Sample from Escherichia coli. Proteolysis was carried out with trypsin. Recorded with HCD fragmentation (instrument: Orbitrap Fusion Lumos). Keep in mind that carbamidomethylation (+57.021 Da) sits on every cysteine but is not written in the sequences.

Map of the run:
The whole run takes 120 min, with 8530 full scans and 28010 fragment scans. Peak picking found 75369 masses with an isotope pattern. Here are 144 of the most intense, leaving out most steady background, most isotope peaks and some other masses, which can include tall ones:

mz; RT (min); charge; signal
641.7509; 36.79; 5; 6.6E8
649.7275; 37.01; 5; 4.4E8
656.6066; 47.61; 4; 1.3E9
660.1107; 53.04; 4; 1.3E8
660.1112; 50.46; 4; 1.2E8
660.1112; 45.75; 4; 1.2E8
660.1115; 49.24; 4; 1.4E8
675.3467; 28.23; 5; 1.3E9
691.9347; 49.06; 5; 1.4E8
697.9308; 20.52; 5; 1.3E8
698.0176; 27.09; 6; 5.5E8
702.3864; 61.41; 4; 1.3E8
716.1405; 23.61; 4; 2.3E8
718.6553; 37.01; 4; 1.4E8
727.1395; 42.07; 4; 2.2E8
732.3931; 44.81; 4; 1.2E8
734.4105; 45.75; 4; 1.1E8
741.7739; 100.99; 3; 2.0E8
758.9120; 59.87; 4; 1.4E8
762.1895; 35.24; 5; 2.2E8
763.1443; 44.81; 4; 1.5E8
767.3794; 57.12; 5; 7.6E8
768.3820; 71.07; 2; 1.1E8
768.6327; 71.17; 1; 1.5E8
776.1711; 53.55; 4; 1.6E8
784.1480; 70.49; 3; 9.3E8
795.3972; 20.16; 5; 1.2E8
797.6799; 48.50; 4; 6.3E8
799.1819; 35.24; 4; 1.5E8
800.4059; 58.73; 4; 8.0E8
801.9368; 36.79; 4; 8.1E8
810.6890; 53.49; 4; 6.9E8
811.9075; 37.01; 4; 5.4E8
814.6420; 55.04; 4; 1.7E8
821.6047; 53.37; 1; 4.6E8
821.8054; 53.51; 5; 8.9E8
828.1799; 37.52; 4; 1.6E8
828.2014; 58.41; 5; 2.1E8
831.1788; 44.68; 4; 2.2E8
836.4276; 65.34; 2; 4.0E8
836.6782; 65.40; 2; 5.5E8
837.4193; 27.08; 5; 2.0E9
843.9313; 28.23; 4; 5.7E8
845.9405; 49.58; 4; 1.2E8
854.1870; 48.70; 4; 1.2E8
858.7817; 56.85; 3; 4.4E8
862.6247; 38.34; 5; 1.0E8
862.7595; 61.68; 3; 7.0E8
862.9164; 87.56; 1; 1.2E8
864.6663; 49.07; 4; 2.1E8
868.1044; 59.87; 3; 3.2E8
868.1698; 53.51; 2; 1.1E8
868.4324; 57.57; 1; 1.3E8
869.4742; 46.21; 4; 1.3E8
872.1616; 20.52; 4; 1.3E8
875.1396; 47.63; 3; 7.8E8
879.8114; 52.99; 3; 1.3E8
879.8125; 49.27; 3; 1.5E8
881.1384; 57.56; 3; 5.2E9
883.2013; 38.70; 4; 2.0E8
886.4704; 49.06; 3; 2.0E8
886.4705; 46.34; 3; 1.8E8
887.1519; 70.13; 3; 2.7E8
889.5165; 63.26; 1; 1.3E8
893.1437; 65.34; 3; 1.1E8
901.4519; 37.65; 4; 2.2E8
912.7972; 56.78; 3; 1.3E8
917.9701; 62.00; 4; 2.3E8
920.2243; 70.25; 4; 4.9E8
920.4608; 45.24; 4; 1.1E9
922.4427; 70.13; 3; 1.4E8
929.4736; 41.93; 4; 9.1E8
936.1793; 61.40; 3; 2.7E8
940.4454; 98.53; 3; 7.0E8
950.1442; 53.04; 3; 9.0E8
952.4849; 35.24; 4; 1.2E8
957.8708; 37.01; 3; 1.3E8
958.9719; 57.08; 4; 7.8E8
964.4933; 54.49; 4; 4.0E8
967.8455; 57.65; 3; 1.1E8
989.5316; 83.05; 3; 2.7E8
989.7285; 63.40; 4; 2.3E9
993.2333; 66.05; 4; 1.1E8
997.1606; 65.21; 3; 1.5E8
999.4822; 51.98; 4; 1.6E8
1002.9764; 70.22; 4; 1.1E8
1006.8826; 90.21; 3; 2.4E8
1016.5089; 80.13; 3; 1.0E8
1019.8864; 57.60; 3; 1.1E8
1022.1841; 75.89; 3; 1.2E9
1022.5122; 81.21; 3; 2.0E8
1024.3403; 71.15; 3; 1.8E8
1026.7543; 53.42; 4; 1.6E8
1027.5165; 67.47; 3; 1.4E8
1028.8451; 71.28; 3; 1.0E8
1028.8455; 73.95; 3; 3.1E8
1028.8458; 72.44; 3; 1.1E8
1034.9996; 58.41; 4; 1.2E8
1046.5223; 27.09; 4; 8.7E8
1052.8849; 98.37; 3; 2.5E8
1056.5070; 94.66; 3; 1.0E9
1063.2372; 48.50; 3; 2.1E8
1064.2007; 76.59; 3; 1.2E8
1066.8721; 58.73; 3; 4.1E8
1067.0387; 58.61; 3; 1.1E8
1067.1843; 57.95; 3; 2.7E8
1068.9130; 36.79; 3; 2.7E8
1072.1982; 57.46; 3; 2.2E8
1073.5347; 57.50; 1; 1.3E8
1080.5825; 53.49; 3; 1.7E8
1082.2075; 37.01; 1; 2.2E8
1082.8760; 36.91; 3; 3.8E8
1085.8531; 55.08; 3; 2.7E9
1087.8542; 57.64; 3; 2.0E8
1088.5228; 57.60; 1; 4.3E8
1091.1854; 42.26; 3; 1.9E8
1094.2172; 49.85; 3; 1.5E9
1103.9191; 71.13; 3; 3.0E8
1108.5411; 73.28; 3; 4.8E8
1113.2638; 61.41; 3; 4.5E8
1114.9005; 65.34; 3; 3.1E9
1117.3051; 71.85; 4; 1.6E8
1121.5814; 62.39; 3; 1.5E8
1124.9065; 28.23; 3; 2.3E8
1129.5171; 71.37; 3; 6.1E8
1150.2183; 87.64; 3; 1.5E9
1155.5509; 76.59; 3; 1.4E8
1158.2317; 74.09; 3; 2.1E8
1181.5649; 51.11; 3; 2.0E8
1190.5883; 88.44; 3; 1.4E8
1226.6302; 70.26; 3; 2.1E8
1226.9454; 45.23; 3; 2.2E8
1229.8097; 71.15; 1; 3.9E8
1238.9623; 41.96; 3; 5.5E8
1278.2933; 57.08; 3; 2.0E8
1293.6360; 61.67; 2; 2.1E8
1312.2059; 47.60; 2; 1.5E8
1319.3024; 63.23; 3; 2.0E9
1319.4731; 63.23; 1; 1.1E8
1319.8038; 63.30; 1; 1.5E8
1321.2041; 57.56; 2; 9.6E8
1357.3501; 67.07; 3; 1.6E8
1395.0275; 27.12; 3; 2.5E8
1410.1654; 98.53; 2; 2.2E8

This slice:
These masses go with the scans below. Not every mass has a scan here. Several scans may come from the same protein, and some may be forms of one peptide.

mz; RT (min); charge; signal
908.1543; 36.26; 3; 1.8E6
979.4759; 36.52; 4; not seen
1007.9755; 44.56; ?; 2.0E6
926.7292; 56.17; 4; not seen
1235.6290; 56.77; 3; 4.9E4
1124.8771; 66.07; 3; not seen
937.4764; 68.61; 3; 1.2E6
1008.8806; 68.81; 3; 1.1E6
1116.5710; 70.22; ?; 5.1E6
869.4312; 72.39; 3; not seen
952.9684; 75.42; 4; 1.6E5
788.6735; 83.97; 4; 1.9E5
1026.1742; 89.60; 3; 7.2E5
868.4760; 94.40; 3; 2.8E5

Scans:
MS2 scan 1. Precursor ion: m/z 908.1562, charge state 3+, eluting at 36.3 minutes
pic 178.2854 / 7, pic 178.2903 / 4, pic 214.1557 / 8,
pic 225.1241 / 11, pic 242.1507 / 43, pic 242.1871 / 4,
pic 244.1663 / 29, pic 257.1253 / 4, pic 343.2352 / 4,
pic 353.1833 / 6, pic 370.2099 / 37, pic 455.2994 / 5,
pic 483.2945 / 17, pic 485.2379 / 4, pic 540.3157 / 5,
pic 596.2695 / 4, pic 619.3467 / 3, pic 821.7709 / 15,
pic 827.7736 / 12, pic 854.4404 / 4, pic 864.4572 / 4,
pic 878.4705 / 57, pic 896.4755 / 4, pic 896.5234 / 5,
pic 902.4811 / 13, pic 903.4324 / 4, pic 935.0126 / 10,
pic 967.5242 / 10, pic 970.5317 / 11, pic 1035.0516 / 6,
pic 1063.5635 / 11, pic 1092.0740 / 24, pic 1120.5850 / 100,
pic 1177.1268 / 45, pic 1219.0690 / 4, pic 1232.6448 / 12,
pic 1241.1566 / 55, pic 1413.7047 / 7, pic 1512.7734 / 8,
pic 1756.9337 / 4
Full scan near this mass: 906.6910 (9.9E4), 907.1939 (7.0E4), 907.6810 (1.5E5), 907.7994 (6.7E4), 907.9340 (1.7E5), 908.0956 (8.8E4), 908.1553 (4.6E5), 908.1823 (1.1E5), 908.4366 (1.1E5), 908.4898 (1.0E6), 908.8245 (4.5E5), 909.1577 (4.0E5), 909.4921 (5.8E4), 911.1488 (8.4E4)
Hits:
  LQQLGGGEAIPLEGREENIVFEVPK (near certain, 99%)
Source protein: 4-hydroxy-3-methylbut-2-enyl diphosphate reductase (ispH, P62625)
Fragment ions:
pic 178.2854 / 7 = n/a, pic 178.2903 / 4 = n/a, pic 214.1557 / 8 = a2,
pic 225.1241 / 11 = b2-NH3, pic 242.1507 / 43 = b2, pic 242.1871 / 4 = n/a,
pic 244.1663 / 29 = y2, pic 257.1253 / 4 = internal QQ, pic 343.2352 / 4 = y3,
pic 353.1833 / 6 = b3-NH3, pic 370.2099 / 37 = b3, pic 455.2994 / 5 = a4,
pic 483.2945 / 17 = b4, pic 485.2379 / 4 = n/a, pic 540.3157 / 5 = b5,
pic 596.2695 / 4 = n/a, pic 619.3467 / 3 = y5, pic 821.7709 / 15 = n/a,
pic 827.7736 / 12 = y23+++, pic 854.4404 / 4 = b9, pic 864.4572 / 4 = n/a,
pic 878.4705 / 57 = y15++, pic 896.4755 / 4 = n/a, pic 896.5234 / 5 = n/a,
pic 902.4811 / 13 = prec-NH3+++, pic 903.4324 / 4 = n/a, pic 935.0126 / 10 = y16++,
pic 967.5242 / 10 = b10, pic 970.5317 / 11 = y17++, pic 1035.0516 / 6 = y18++,
pic 1063.5635 / 11 = y19++, pic 1092.0740 / 24 = y20++, pic 1120.5850 / 100 = y21++,
pic 1177.1268 / 45 = y22++, pic 1219.0690 / 4 = n/a, pic 1232.6448 / 12 = y23-NH3++,
pic 1241.1566 / 55 = y23++, pic 1413.7047 / 7 = n/a, pic 1512.7734 / 8 = n/a,
pic 1756.9337 / 4 = n/a

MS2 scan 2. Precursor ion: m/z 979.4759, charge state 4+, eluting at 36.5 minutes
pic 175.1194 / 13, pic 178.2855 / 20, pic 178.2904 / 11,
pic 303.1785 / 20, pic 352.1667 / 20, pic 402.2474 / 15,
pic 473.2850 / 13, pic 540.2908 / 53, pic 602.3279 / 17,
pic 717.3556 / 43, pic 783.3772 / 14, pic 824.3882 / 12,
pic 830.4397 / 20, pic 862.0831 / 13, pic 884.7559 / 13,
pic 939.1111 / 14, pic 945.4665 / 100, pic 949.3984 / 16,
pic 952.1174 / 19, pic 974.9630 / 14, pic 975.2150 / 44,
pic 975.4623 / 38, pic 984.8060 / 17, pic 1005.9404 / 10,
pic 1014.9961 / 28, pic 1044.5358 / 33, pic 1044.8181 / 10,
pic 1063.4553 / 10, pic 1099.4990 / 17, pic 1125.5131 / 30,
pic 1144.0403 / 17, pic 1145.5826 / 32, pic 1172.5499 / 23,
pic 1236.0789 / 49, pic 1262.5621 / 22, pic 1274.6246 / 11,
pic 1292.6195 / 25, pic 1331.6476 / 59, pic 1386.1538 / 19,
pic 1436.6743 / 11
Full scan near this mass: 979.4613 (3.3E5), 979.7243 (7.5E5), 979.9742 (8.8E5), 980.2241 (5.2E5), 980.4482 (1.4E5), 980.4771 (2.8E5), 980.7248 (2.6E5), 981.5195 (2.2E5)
Hits:
  GFFLQVEGASIDKQDHAANPCGQIGETVDLDEAVQR (very likely, 90%)
Source protein: Alkaline phosphatase (phoA, P00634)
Fragment ions:
pic 175.1194 / 13 = y1, pic 178.2855 / 20 = n/a, pic 178.2904 / 11 = n/a,
pic 303.1785 / 20 = y2, pic 352.1667 / 20 = b3, pic 402.2474 / 15 = y3,
pic 473.2850 / 13 = y4, pic 540.2908 / 53 = n/a, pic 602.3279 / 17 = y5,
pic 717.3556 / 43 = y6, pic 783.3772 / 14 = n/a, pic 824.3882 / 12 = b23+++,
pic 830.4397 / 20 = y7, pic 862.0831 / 13 = b24+++, pic 884.7559 / 13 = n/a,
pic 939.1111 / 14 = n/a, pic 945.4665 / 100 = y8, pic 949.3984 / 16 = n/a,
pic 952.1174 / 19 = n/a, pic 974.9630 / 14 = prec-H2O++++, pic 975.2150 / 44 = prec-NH3++++,
pic 975.4623 / 38 = prec-NH3++++ isotope, pic 984.8060 / 17 = n/a, pic 1005.9404 / 10 = n/a,
pic 1014.9961 / 28 = b19++, pic 1044.5358 / 33 = y9, pic 1044.8181 / 10 = n/a,
pic 1063.4553 / 10 = n/a, pic 1099.4990 / 17 = n/a, pic 1125.5131 / 30 = n/a,
pic 1144.0403 / 17 = n/a, pic 1145.5826 / 32 = y10, pic 1172.5499 / 23 = n/a,
pic 1236.0789 / 49 = b23++, pic 1262.5621 / 22 = n/a, pic 1274.6246 / 11 = y11,
pic 1292.6195 / 25 = b24++, pic 1331.6476 / 59 = y12, pic 1386.1538 / 19 = n/a,
pic 1436.6743 / 11 = n/a

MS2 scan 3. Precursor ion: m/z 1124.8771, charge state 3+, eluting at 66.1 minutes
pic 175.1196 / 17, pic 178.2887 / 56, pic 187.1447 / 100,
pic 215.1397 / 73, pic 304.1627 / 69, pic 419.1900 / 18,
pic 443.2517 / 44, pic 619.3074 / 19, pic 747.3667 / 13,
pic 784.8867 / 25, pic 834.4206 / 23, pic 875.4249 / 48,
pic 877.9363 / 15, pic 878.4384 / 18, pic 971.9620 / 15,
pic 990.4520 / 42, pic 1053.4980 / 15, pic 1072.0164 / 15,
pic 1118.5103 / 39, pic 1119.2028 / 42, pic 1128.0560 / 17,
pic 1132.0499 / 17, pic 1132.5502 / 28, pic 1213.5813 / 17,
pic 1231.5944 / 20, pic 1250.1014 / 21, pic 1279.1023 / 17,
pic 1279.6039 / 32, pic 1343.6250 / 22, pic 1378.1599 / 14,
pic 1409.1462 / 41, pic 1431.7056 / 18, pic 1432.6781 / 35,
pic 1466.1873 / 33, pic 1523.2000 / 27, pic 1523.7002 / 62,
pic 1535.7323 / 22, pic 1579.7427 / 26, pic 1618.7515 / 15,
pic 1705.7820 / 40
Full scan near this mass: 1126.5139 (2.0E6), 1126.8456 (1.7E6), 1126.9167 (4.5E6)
Hits:
  TIIDIMEMYHALHVSWSNLQDQQSIDER (near certain, 99%)
Source protein: UPF0304 protein YfbU (yfbU, Q8XCV1)
Fragment ions:
pic 175.1196 / 17 = y1, pic 178.2887 / 56 = n/a, pic 187.1447 / 100 = a2,
pic 215.1397 / 73 = b2, pic 304.1627 / 69 = y2, pic 419.1900 / 18 = y3,
pic 443.2517 / 44 = b4, pic 619.3074 / 19 = y5, pic 747.3667 / 13 = y6,
pic 784.8867 / 25 = b13++, pic 834.4206 / 23 = b14++, pic 875.4249 / 48 = y7,
pic 877.9363 / 15 = b15++, pic 878.4384 / 18 = b15++ isotope, pic 971.9620 / 15 = n/a,
pic 990.4520 / 42 = y8, pic 1053.4980 / 15 = y26+++, pic 1072.0164 / 15 = n/a,
pic 1118.5103 / 39 = y9, pic 1119.2028 / 42 = prec-NH3+++, pic 1128.0560 / 17 = b19++,
pic 1132.0499 / 17 = y19++, pic 1132.5502 / 28 = y19++ isotope, pic 1213.5813 / 17 = y20++,
pic 1231.5944 / 20 = y10, pic 1250.1014 / 21 = n/a, pic 1279.1023 / 17 = y21++,
pic 1279.6039 / 32 = y21++ isotope, pic 1343.6250 / 22 = y22++, pic 1378.1599 / 14 = n/a,
pic 1409.1462 / 41 = y23++, pic 1431.7056 / 18 = b12, pic 1432.6781 / 35 = y12,
pic 1466.1873 / 33 = n/a, pic 1523.2000 / 27 = y25++, pic 1523.7002 / 62 = y25++ isotope,
pic 1535.7323 / 22 = n/a, pic 1579.7427 / 26 = y26++, pic 1618.7515 / 15 = y13,
pic 1705.7820 / 40 = y14

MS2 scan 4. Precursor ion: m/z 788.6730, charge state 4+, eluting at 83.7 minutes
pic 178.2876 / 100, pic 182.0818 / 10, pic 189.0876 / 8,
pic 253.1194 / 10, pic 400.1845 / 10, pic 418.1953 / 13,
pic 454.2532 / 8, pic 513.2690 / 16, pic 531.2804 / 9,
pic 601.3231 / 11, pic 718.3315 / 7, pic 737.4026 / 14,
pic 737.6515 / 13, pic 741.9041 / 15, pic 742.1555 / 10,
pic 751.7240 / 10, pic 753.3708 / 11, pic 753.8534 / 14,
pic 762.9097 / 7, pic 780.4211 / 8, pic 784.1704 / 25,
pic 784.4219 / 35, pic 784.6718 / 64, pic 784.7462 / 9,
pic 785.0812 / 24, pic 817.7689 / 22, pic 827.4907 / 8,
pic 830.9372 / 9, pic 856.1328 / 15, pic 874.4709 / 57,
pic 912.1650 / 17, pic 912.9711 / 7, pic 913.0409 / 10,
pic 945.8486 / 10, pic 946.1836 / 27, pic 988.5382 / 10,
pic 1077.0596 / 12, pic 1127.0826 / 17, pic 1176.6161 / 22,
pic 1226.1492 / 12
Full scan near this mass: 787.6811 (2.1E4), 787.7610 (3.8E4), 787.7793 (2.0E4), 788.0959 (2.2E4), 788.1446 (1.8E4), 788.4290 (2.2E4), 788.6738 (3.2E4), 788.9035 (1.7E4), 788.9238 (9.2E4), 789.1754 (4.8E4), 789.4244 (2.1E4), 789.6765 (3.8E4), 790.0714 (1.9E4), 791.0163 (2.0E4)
Hits:
  STQTLGLVVTNTLYHGIYFSELLFHAAR (very likely, 90%)
Source protein: HTH-type transcriptional regulator AscG (ascG, P24242)
Fragment ions:
pic 178.2876 / 100 = n/a, pic 182.0818 / 10 = n/a, pic 189.0876 / 8 = b2,
pic 253.1194 / 10 = n/a, pic 400.1845 / 10 = b4-H2O, pic 418.1953 / 13 = b4,
pic 454.2532 / 8 = y4, pic 513.2690 / 16 = b5-H2O, pic 531.2804 / 9 = b5,
pic 601.3231 / 11 = y5, pic 718.3315 / 7 = n/a, pic 737.4026 / 14 = n/a,
pic 737.6515 / 13 = n/a, pic 741.9041 / 15 = n/a, pic 742.1555 / 10 = n/a,
pic 751.7240 / 10 = y19+++, pic 753.3708 / 11 = n/a, pic 753.8534 / 14 = n/a,
pic 762.9097 / 7 = n/a, pic 780.4211 / 8 = n/a, pic 784.1704 / 25 = prec-H2O++++,
pic 784.4219 / 35 = prec-NH3++++, pic 784.6718 / 64 = prec-NH3++++ isotope, pic 784.7462 / 9 = y20+++,
pic 785.0812 / 24 = y20+++ isotope, pic 817.7689 / 22 = y21+++, pic 827.4907 / 8 = y7,
pic 830.9372 / 9 = y14++, pic 856.1328 / 15 = n/a, pic 874.4709 / 57 = y23+++,
pic 912.1650 / 17 = y24+++, pic 912.9711 / 7 = n/a, pic 913.0409 / 10 = n/a,
pic 945.8486 / 10 = y25+++, pic 946.1836 / 27 = y25+++ isotope, pic 988.5382 / 10 = y26+++,
pic 1077.0596 / 12 = n/a, pic 1127.0826 / 17 = y19++, pic 1176.6161 / 22 = y20++,
pic 1226.1492 / 12 = y21++

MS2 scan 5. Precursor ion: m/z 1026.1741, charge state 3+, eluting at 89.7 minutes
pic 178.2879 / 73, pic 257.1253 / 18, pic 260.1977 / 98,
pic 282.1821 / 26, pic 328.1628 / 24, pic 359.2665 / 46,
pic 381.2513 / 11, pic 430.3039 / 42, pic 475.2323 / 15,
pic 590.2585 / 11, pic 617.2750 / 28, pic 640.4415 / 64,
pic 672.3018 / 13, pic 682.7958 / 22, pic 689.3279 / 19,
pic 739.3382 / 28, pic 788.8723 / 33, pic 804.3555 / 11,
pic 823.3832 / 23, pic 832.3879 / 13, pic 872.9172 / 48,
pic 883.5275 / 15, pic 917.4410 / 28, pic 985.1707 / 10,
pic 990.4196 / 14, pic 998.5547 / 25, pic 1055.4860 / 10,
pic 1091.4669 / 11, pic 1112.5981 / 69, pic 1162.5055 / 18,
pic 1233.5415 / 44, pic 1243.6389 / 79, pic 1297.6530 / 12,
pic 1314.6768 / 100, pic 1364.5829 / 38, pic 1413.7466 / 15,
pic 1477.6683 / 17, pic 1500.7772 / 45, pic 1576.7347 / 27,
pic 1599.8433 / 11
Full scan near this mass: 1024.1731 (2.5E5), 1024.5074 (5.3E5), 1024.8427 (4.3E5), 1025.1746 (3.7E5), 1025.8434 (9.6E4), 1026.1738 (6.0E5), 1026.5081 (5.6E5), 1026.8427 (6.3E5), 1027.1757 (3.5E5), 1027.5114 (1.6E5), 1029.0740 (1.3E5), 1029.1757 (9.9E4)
Hits:
  AANAFDVDGETAAMLVSVAMNDDQPIAVLK (near certain, 99%)
Source protein: Multiphosphoryl transfer protein (fruB, P69812)
Fragment ions:
pic 178.2879 / 73 = n/a, pic 257.1253 / 18 = b3, pic 260.1977 / 98 = y2,
pic 282.1821 / 26 = internal PIA, pic 328.1628 / 24 = b4, pic 359.2665 / 46 = y3,
pic 381.2513 / 11 = internal PIAV, pic 430.3039 / 42 = y4, pic 475.2323 / 15 = b5,
pic 590.2585 / 11 = b6, pic 617.2750 / 28 = n/a, pic 640.4415 / 64 = y6,
pic 672.3018 / 13 = b7-NH3, pic 682.7958 / 22 = n/a, pic 689.3279 / 19 = b7,
pic 739.3382 / 28 = n/a, pic 788.8723 / 33 = n/a, pic 804.3555 / 11 = b8,
pic 823.3832 / 23 = n/a, pic 832.3879 / 13 = n/a, pic 872.9172 / 48 = n/a,
pic 883.5275 / 15 = y8, pic 917.4410 / 28 = n/a, pic 985.1707 / 10 = n/a,
pic 990.4196 / 14 = b10, pic 998.5547 / 25 = y9, pic 1055.4860 / 10 = n/a,
pic 1091.4669 / 11 = b11, pic 1112.5981 / 69 = y10, pic 1162.5055 / 18 = b12,
pic 1233.5415 / 44 = b13, pic 1243.6389 / 79 = y11, pic 1297.6530 / 12 = y12-NH3,
pic 1314.6768 / 100 = y12, pic 1364.5829 / 38 = b14, pic 1413.7466 / 15 = y13,
pic 1477.6683 / 17 = b15, pic 1500.7772 / 45 = y14, pic 1576.7347 / 27 = b16,
pic 1599.8433 / 11 = y15

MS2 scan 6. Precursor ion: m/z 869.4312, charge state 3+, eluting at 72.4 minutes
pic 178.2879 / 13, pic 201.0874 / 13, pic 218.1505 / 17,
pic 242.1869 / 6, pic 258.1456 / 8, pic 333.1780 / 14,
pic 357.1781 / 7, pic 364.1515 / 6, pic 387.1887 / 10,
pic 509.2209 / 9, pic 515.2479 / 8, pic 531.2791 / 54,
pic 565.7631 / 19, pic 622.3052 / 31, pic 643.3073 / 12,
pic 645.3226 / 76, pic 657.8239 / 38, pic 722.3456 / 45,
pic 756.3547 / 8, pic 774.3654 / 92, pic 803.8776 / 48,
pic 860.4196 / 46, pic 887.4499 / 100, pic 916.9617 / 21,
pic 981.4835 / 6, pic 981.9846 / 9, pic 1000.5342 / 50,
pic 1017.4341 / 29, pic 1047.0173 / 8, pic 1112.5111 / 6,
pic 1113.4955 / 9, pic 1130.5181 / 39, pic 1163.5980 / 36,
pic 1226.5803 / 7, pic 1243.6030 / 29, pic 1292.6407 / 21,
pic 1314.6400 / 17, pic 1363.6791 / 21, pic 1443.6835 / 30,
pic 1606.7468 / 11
Hits:
  SAVEQQMNELLAEYLLENPTDAK (near certain, 99%)
Source protein: DNA gyrase subunit B (gyrB, P0AES7)
Fragment ions:
pic 178.2879 / 13 = n/a, pic 201.0874 / 13 = internal AE, pic 218.1505 / 17 = y2,
pic 242.1869 / 6 = n/a, pic 258.1456 / 8 = b3, pic 333.1780 / 14 = y3,
pic 357.1781 / 7 = internal VEQ, pic 364.1515 / 6 = internal AEY, pic 387.1887 / 10 = b4,
pic 509.2209 / 9 = n/a, pic 515.2479 / 8 = b5, pic 531.2791 / 54 = y5,
pic 565.7631 / 19 = n/a, pic 622.3052 / 31 = n/a, pic 643.3073 / 12 = b6,
pic 645.3226 / 76 = y6, pic 657.8239 / 38 = n/a, pic 722.3456 / 45 = n/a,
pic 756.3547 / 8 = y7-H2O, pic 774.3654 / 92 = y7, pic 803.8776 / 48 = n/a,
pic 860.4196 / 46 = n/a, pic 887.4499 / 100 = y8, pic 916.9617 / 21 = y16++,
pic 981.4835 / 6 = n/a, pic 981.9846 / 9 = n/a, pic 1000.5342 / 50 = y9,
pic 1017.4341 / 29 = b9, pic 1047.0173 / 8 = n/a, pic 1112.5111 / 6 = b10-H2O,
pic 1113.4955 / 9 = b10-NH3, pic 1130.5181 / 39 = b10, pic 1163.5980 / 36 = y10,
pic 1226.5803 / 7 = b11-NH3, pic 1243.6030 / 29 = b11, pic 1292.6407 / 21 = y11,
pic 1314.6400 / 17 = b12, pic 1363.6791 / 21 = y12, pic 1443.6835 / 30 = b13,
pic 1606.7468 / 11 = b14

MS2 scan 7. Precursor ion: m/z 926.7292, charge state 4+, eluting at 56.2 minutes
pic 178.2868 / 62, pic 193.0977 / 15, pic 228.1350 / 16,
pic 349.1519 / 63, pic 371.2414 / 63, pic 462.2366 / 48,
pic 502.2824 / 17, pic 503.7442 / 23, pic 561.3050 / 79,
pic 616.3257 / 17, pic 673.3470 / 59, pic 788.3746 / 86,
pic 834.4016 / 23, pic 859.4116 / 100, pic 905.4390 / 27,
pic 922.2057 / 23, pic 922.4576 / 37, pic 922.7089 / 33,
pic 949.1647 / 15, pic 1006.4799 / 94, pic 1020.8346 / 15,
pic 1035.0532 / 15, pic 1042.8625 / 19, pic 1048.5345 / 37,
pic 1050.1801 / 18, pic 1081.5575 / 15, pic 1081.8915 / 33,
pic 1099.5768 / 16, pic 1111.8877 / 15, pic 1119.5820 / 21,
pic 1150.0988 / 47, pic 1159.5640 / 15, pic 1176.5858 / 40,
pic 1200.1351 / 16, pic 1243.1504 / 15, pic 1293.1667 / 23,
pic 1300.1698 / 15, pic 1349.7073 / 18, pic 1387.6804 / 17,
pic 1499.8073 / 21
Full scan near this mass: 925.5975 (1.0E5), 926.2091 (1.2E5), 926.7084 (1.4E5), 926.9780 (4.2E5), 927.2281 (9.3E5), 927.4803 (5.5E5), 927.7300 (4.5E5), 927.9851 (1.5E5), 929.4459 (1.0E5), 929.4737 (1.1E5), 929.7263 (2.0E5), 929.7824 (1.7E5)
Hits:
  GYQLVSDAASLNSVTEANQQKPLLGLFADGNMPVR (near certain, 99%)
Source protein: Alkaline phosphatase (phoA, P00634)
Fragment ions:
pic 178.2868 / 62 = n/a, pic 193.0977 / 15 = a2, pic 228.1350 / 16 = internal LN,
pic 349.1519 / 63 = b3, pic 371.2414 / 63 = y3, pic 462.2366 / 48 = b4,
pic 502.2824 / 17 = y4, pic 503.7442 / 23 = y9++, pic 561.3050 / 79 = b5,
pic 616.3257 / 17 = y5, pic 673.3470 / 59 = y6, pic 788.3746 / 86 = y7,
pic 834.4016 / 23 = b8, pic 859.4116 / 100 = y8, pic 905.4390 / 27 = b9,
pic 922.2057 / 23 = n/a, pic 922.4576 / 37 = n/a, pic 922.7089 / 33 = n/a,
pic 949.1647 / 15 = n/a, pic 1006.4799 / 94 = y9, pic 1020.8346 / 15 = n/a,
pic 1035.0532 / 15 = y19++, pic 1042.8625 / 19 = n/a, pic 1048.5345 / 37 = y30+++,
pic 1050.1801 / 18 = n/a, pic 1081.5575 / 15 = y31+++, pic 1081.8915 / 33 = y31+++ isotope,
pic 1099.5768 / 16 = y20++, pic 1111.8877 / 15 = n/a, pic 1119.5820 / 21 = n/a,
pic 1150.0988 / 47 = y21++, pic 1159.5640 / 15 = y11-NH3, pic 1176.5858 / 40 = y11,
pic 1200.1351 / 16 = n/a, pic 1243.1504 / 15 = y23++, pic 1293.1667 / 23 = b25++,
pic 1300.1698 / 15 = y24++, pic 1349.7073 / 18 = b26++, pic 1387.6804 / 17 = b14-H2O,
pic 1499.8073 / 21 = y14

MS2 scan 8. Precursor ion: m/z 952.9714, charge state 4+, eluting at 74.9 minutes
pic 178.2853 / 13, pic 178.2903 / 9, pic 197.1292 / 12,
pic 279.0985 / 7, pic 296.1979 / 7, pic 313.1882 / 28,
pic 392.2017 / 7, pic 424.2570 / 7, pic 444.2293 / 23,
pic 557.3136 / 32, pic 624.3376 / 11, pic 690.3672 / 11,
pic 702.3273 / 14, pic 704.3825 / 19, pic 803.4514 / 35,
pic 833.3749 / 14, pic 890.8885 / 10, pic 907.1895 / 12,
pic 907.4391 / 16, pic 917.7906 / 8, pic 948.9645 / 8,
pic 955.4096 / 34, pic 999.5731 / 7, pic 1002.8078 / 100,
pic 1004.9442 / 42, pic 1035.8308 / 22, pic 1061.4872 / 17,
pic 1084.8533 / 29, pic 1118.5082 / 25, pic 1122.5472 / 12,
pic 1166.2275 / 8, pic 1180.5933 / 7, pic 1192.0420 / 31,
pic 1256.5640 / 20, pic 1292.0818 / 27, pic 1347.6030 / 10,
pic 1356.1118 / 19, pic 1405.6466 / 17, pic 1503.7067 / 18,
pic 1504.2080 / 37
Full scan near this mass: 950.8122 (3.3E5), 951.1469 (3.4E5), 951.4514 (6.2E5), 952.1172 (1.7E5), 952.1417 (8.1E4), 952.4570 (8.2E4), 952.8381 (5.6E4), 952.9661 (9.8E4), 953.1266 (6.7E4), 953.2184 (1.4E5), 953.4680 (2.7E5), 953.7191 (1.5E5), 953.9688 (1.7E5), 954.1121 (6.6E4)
Hits:
  IAQMIFVPVVQAEFNLVEDFDATDRGEGGFGHSGR (near certain, 99%)
Source protein: Deoxyuridine 5'-triphosphate nucleotidohydrolase (dut, P64007)
Fragment ions:
pic 178.2853 / 13 = n/a, pic 178.2903 / 9 = n/a, pic 197.1292 / 12 = internal VP,
pic 279.0985 / 7 = n/a, pic 296.1979 / 7 = internal VPV, pic 313.1882 / 28 = b3,
pic 392.2017 / 7 = internal MIF, pic 424.2570 / 7 = internal PVVQ, pic 444.2293 / 23 = b4,
pic 557.3136 / 32 = b5, pic 624.3376 / 11 = internal PVVQAE, pic 690.3672 / 11 = n/a,
pic 702.3273 / 14 = y14++, pic 704.3825 / 19 = b6, pic 803.4514 / 35 = b7,
pic 833.3749 / 14 = y16++, pic 890.8885 / 10 = y17++, pic 907.1895 / 12 = n/a,
pic 907.4391 / 16 = n/a, pic 917.7906 / 8 = n/a, pic 948.9645 / 8 = n/a,
pic 955.4096 / 34 = y18++, pic 999.5731 / 7 = b9, pic 1002.8078 / 100 = y28+++,
pic 1004.9442 / 42 = y19++, pic 1035.8308 / 22 = y29+++, pic 1061.4872 / 17 = y20++,
pic 1084.8533 / 29 = y30+++, pic 1118.5082 / 25 = y21++, pic 1122.5472 / 12 = y31+++,
pic 1166.2275 / 8 = y32+++, pic 1180.5933 / 7 = n/a, pic 1192.0420 / 31 = y22++,
pic 1256.5640 / 20 = y23++, pic 1292.0818 / 27 = y24++, pic 1347.6030 / 10 = y25-NH3++,
pic 1356.1118 / 19 = y25++, pic 1405.6466 / 17 = y26++, pic 1503.7067 / 18 = y28++,
pic 1504.2080 / 37 = y28++ isotope

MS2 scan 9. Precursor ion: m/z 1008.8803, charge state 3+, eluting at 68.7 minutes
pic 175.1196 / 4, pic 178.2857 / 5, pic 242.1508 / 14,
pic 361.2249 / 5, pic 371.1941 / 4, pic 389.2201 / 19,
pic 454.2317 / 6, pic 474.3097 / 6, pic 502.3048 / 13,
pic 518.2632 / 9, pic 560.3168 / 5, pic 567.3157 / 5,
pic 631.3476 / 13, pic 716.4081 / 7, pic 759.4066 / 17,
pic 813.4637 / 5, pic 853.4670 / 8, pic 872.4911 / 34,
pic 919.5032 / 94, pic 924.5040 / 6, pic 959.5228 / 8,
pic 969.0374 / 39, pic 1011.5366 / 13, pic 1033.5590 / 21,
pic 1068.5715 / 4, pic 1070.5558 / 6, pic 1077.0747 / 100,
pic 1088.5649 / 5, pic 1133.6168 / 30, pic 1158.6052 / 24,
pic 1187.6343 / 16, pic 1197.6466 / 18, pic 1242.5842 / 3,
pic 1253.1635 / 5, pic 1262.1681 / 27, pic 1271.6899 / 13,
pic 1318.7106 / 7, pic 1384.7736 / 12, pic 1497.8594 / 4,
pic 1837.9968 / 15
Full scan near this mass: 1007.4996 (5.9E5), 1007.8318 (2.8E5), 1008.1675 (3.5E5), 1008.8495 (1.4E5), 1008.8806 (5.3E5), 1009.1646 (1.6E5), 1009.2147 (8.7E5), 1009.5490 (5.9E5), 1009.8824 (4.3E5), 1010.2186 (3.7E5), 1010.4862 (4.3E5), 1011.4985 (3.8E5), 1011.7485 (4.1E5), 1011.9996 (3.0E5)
Hits:
  GAIFIEQISEVPDGAILIFSAHGVSQAVR (near certain, 99%)
Source protein: 4-hydroxy-3-methylbut-2-enyl diphosphate reductase (ispH, P62625)
Fragment ions:
pic 175.1196 / 4 = y1, pic 178.2857 / 5 = n/a, pic 242.1508 / 14 = b3,
pic 361.2249 / 5 = a4, pic 371.1941 / 4 = internal IEQ, pic 389.2201 / 19 = b4,
pic 454.2317 / 6 = internal PDGAI, pic 474.3097 / 6 = a5, pic 502.3048 / 13 = b5,
pic 518.2632 / 9 = internal FIEQ, pic 560.3168 / 5 = y5, pic 567.3157 / 5 = internal PDGAIL,
pic 631.3476 / 13 = b6, pic 716.4081 / 7 = y7, pic 759.4066 / 17 = b7,
pic 813.4637 / 5 = y16++, pic 853.4670 / 8 = y8, pic 872.4911 / 34 = b8,
pic 919.5032 / 94 = y18++, pic 924.5040 / 6 = y9, pic 959.5228 / 8 = b9,
pic 969.0374 / 39 = y19++, pic 1011.5366 / 13 = y10, pic 1033.5590 / 21 = y20++,
pic 1068.5715 / 4 = y21-NH3++, pic 1070.5558 / 6 = b10-H2O, pic 1077.0747 / 100 = y21++,
pic 1088.5649 / 5 = b10, pic 1133.6168 / 30 = y22++, pic 1158.6052 / 24 = y11,
pic 1187.6343 / 16 = b11, pic 1197.6466 / 18 = y23++, pic 1242.5842 / 3 = n/a,
pic 1253.1635 / 5 = y24-H2O++, pic 1262.1681 / 27 = y24++, pic 1271.6899 / 13 = y12,
pic 1318.7106 / 7 = y25++, pic 1384.7736 / 12 = y13, pic 1497.8594 / 4 = y14,
pic 1837.9968 / 15 = y18

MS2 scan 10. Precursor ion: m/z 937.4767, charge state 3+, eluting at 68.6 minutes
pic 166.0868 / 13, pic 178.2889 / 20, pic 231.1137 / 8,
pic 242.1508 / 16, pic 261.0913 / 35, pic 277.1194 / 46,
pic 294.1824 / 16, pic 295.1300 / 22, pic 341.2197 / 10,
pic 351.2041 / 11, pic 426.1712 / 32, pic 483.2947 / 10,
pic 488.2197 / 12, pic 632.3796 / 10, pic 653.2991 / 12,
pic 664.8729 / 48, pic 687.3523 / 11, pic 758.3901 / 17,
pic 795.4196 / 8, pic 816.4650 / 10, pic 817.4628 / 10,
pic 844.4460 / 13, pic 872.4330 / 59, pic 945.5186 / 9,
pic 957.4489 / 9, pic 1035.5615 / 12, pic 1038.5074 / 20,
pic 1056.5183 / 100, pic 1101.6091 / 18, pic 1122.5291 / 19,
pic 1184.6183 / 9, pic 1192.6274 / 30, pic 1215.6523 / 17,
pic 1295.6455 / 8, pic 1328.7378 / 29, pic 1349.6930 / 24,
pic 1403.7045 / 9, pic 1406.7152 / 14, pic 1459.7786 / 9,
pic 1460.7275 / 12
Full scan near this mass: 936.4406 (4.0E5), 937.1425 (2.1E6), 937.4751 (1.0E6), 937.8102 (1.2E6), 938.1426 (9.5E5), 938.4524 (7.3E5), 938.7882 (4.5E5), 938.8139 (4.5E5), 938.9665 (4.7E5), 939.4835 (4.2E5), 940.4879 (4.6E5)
Hits:
  QIYEHGVPQAPLAVT[Dehydrated]GETEKTGTM[Oxidation]VR (long shot, 15%)
  QIYEHGVPQAPLAVTGE[Dehydrated]TEKTGTM[Oxidation]VR (long shot, 10%)
Positional isomers that this scan does not fully resolve.
Source protein: DNA gyrase subunit B (gyrB, P0AES7), if the peptide is right
Fragment ions (best match):
pic 166.0868 / 13 = n/a, pic 178.2889 / 20 = n/a, pic 231.1137 / 8 = n/a,
pic 242.1508 / 16 = b2, pic 261.0913 / 35 = n/a, pic 277.1194 / 46 = n/a,
pic 294.1824 / 16 = n/a, pic 295.1300 / 22 = n/a, pic 341.2197 / 10 = n/a,
pic 351.2041 / 11 = n/a, pic 426.1712 / 32 = n/a, pic 483.2947 / 10 = n/a,
pic 488.2197 / 12 = n/a, pic 632.3796 / 10 = n/a, pic 653.2991 / 12 = b5-H2O,
pic 664.8729 / 48 = n/a, pic 687.3523 / 11 = n/a, pic 758.3901 / 17 = n/a,
pic 795.4196 / 8 = n/a, pic 816.4650 / 10 = n/a, pic 817.4628 / 10 = n/a,
pic 844.4460 / 13 = y16++, pic 872.4330 / 59 = n/a, pic 945.5186 / 9 = n/a,
pic 957.4489 / 9 = n/a, pic 1035.5615 / 12 = n/a, pic 1038.5074 / 20 = y9,
pic 1056.5183 / 100 = n/a, pic 1101.6091 / 18 = n/a, pic 1122.5291 / 19 = n/a,
pic 1184.6183 / 9 = n/a, pic 1192.6274 / 30 = n/a, pic 1215.6523 / 17 = n/a,
pic 1295.6455 / 8 = n/a, pic 1328.7378 / 29 = n/a, pic 1349.6930 / 24 = n/a,
pic 1403.7045 / 9 = n/a, pic 1406.7152 / 14 = y13, pic 1459.7786 / 9 = n/a,
pic 1460.7275 / 12 = y14-NH3

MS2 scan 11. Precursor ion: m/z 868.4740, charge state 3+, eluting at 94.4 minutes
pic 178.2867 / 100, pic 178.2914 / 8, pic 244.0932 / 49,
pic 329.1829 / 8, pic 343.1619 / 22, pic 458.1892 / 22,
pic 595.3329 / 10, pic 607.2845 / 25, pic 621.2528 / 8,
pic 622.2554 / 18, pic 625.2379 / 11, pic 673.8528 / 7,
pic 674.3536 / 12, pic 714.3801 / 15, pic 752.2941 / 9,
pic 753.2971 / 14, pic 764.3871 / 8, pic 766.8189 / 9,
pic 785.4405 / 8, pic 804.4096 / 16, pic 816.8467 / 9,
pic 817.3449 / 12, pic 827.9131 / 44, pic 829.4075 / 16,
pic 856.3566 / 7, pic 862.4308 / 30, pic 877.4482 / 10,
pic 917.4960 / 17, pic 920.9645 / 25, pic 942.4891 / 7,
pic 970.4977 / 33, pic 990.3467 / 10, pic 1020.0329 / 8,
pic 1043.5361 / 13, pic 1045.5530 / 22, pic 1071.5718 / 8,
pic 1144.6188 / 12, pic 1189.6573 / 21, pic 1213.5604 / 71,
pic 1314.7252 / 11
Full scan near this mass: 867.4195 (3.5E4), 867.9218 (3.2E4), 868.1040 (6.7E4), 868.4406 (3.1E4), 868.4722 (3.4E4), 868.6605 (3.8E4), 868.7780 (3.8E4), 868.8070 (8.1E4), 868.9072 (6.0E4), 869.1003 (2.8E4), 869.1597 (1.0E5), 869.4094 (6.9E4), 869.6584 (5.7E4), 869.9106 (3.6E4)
Hits:
  TAQNSVTDLLFVGLVQLNDVESLK (very likely, 90%)
Source protein: HTH-type transcriptional regulator MurR (murR, Q8XBJ3)
Fragment ions:
pic 178.2867 / 100 = n/a, pic 178.2914 / 8 = n/a, pic 244.0932 / 49 = n/a,
pic 329.1829 / 8 = n/a, pic 343.1619 / 22 = n/a, pic 458.1892 / 22 = n/a,
pic 595.3329 / 10 = n/a, pic 607.2845 / 25 = n/a, pic 621.2528 / 8 = n/a,
pic 622.2554 / 18 = n/a, pic 625.2379 / 11 = n/a, pic 673.8528 / 7 = n/a,
pic 674.3536 / 12 = n/a, pic 714.3801 / 15 = n/a, pic 752.2941 / 9 = n/a,
pic 753.2971 / 14 = n/a, pic 764.3871 / 8 = n/a, pic 766.8189 / 9 = n/a,
pic 785.4405 / 8 = n/a, pic 804.4096 / 16 = y7, pic 816.8467 / 9 = n/a,
pic 817.3449 / 12 = n/a, pic 827.9131 / 44 = n/a, pic 829.4075 / 16 = n/a,
pic 856.3566 / 7 = n/a, pic 862.4308 / 30 = n/a, pic 877.4482 / 10 = n/a,
pic 917.4960 / 17 = y8, pic 920.9645 / 25 = n/a, pic 942.4891 / 7 = n/a,
pic 970.4977 / 33 = n/a, pic 990.3467 / 10 = n/a, pic 1020.0329 / 8 = n/a,
pic 1043.5361 / 13 = b10, pic 1045.5530 / 22 = y9, pic 1071.5718 / 8 = n/a,
pic 1144.6188 / 12 = y10, pic 1189.6573 / 21 = n/a, pic 1213.5604 / 71 = n/a,
pic 1314.7252 / 11 = y12

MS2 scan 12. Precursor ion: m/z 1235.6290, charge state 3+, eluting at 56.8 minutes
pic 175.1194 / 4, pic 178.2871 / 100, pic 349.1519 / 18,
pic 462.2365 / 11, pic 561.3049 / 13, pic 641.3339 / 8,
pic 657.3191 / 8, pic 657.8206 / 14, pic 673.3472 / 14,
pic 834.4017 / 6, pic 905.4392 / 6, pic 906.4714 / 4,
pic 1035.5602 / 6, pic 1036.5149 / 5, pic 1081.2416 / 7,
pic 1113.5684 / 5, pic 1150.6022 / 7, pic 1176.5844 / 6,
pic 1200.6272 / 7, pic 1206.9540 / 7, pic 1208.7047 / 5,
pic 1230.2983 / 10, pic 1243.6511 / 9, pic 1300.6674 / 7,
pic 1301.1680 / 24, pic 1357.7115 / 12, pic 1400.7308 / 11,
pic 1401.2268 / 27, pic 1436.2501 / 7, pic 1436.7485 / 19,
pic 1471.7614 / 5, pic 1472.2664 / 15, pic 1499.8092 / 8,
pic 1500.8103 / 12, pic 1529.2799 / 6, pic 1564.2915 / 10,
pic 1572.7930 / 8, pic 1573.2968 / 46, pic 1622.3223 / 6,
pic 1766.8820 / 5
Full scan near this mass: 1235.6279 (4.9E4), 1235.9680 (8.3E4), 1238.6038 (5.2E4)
Hits:
  GYQLVSDAASLNSVTEAN[Deamidated]QQKPLLGLFADGNMPVR (toss-up, 45%)
  GYQLVSDAASLNSVTEANQQ[Deamidated]KPLLGLFADGNMPVR (long shot, 20%)
  GYQLVSDAASLNSVTEANQ[Deamidated]QKPLLGLFADGNMPVR (long shot, 20%)
Positional isomers that this scan does not fully resolve.
Source protein: Alkaline phosphatase (phoA, P00634)
Fragment ions (best match):
pic 175.1194 / 4 = y1, pic 178.2871 / 100 = n/a, pic 349.1519 / 18 = b3,
pic 462.2365 / 11 = b4, pic 561.3049 / 13 = b5, pic 641.3339 / 8 = n/a,
pic 657.3191 / 8 = n/a, pic 657.8206 / 14 = n/a, pic 673.3472 / 14 = y6,
pic 834.4017 / 6 = b8, pic 905.4392 / 6 = b9, pic 906.4714 / 4 = n/a,
pic 1035.5602 / 6 = n/a, pic 1036.5149 / 5 = n/a, pic 1081.2416 / 7 = n/a,
pic 1113.5684 / 5 = n/a, pic 1150.6022 / 7 = y21++, pic 1176.5844 / 6 = y11,
pic 1200.6272 / 7 = n/a, pic 1206.9540 / 7 = n/a, pic 1208.7047 / 5 = n/a,
pic 1230.2983 / 10 = n/a, pic 1243.6511 / 9 = y23++, pic 1300.6674 / 7 = y24++,
pic 1301.1680 / 24 = n/a, pic 1357.7115 / 12 = n/a, pic 1400.7308 / 11 = y26++,
pic 1401.2268 / 27 = y26++ isotope, pic 1436.2501 / 7 = y27++, pic 1436.7485 / 19 = y27++ isotope,
pic 1471.7614 / 5 = y28++, pic 1472.2664 / 15 = y28++ isotope, pic 1499.8092 / 8 = y14,
pic 1500.8103 / 12 = y14 isotope, pic 1529.2799 / 6 = y29++, pic 1564.2915 / 10 = y30-NH3++,
pic 1572.7930 / 8 = y30++, pic 1573.2968 / 46 = n/a, pic 1622.3223 / 6 = y31++,
pic 1766.8820 / 5 = n/a

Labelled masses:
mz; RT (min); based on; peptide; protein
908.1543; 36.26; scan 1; LQQLGGGEAIPLEGREENIVFEVPK; ispH
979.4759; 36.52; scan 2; GFFLQVEGASIDKQDHAANPCGQIGETVDLDEAVQR; phoA
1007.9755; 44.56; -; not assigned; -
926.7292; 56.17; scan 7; GYQLVSDAASLNSVTEANQQKPLLGLFADGNMPVR; phoA
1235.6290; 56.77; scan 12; GYQLVSDAASLNSVTEAN[Deamidated]QQKPLLGLFADGNMPVR (site uncertain); phoA
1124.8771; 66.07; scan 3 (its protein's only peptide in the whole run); TIIDIMEMYHALHVSWSNLQDQQSIDER; yfbU (rests on one peptide)
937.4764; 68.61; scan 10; QIYEHGVPQAPLAVT[Dehydrated]GETEKTGTM[Oxidation]VR (only a guess); gyrB, if the peptide is right
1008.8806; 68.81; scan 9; GAIFIEQISEVPDGAILIFSAHGVSQAVR; ispH
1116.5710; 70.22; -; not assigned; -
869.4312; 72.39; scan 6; SAVEQQMNELLAEYLLENPTDAK; gyrB
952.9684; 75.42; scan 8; IAQMIFVPVVQAEFNLVEDFDATDRGEGGFGHSGR; dut
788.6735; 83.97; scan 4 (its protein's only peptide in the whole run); STQTLGLVVTNTLYHGIYFSELLFHAAR; ascG (rests on one peptide)
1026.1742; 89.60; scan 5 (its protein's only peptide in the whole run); AANAFDVDGETAAMLVSVAMNDDQPIAVLK; fruB (rests on one peptide)
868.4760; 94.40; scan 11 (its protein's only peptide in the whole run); TAQNSVTDLLFVGLVQLNDVESLK; murR (rests on one peptide)

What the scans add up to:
- Scans 1 and 9: 2 peptides of 4-hydroxy-3-methylbut-2-enyl diphosphate reductase (ispH, P62625). These scans cover residues 53-81 and 282-306 of its 316 residues.
- Scans 2, 7 and 12: 2 peptides of Alkaline phosphatase (phoA, P00634). These scans cover residues 255-289 and 338-373 of its 471 residues.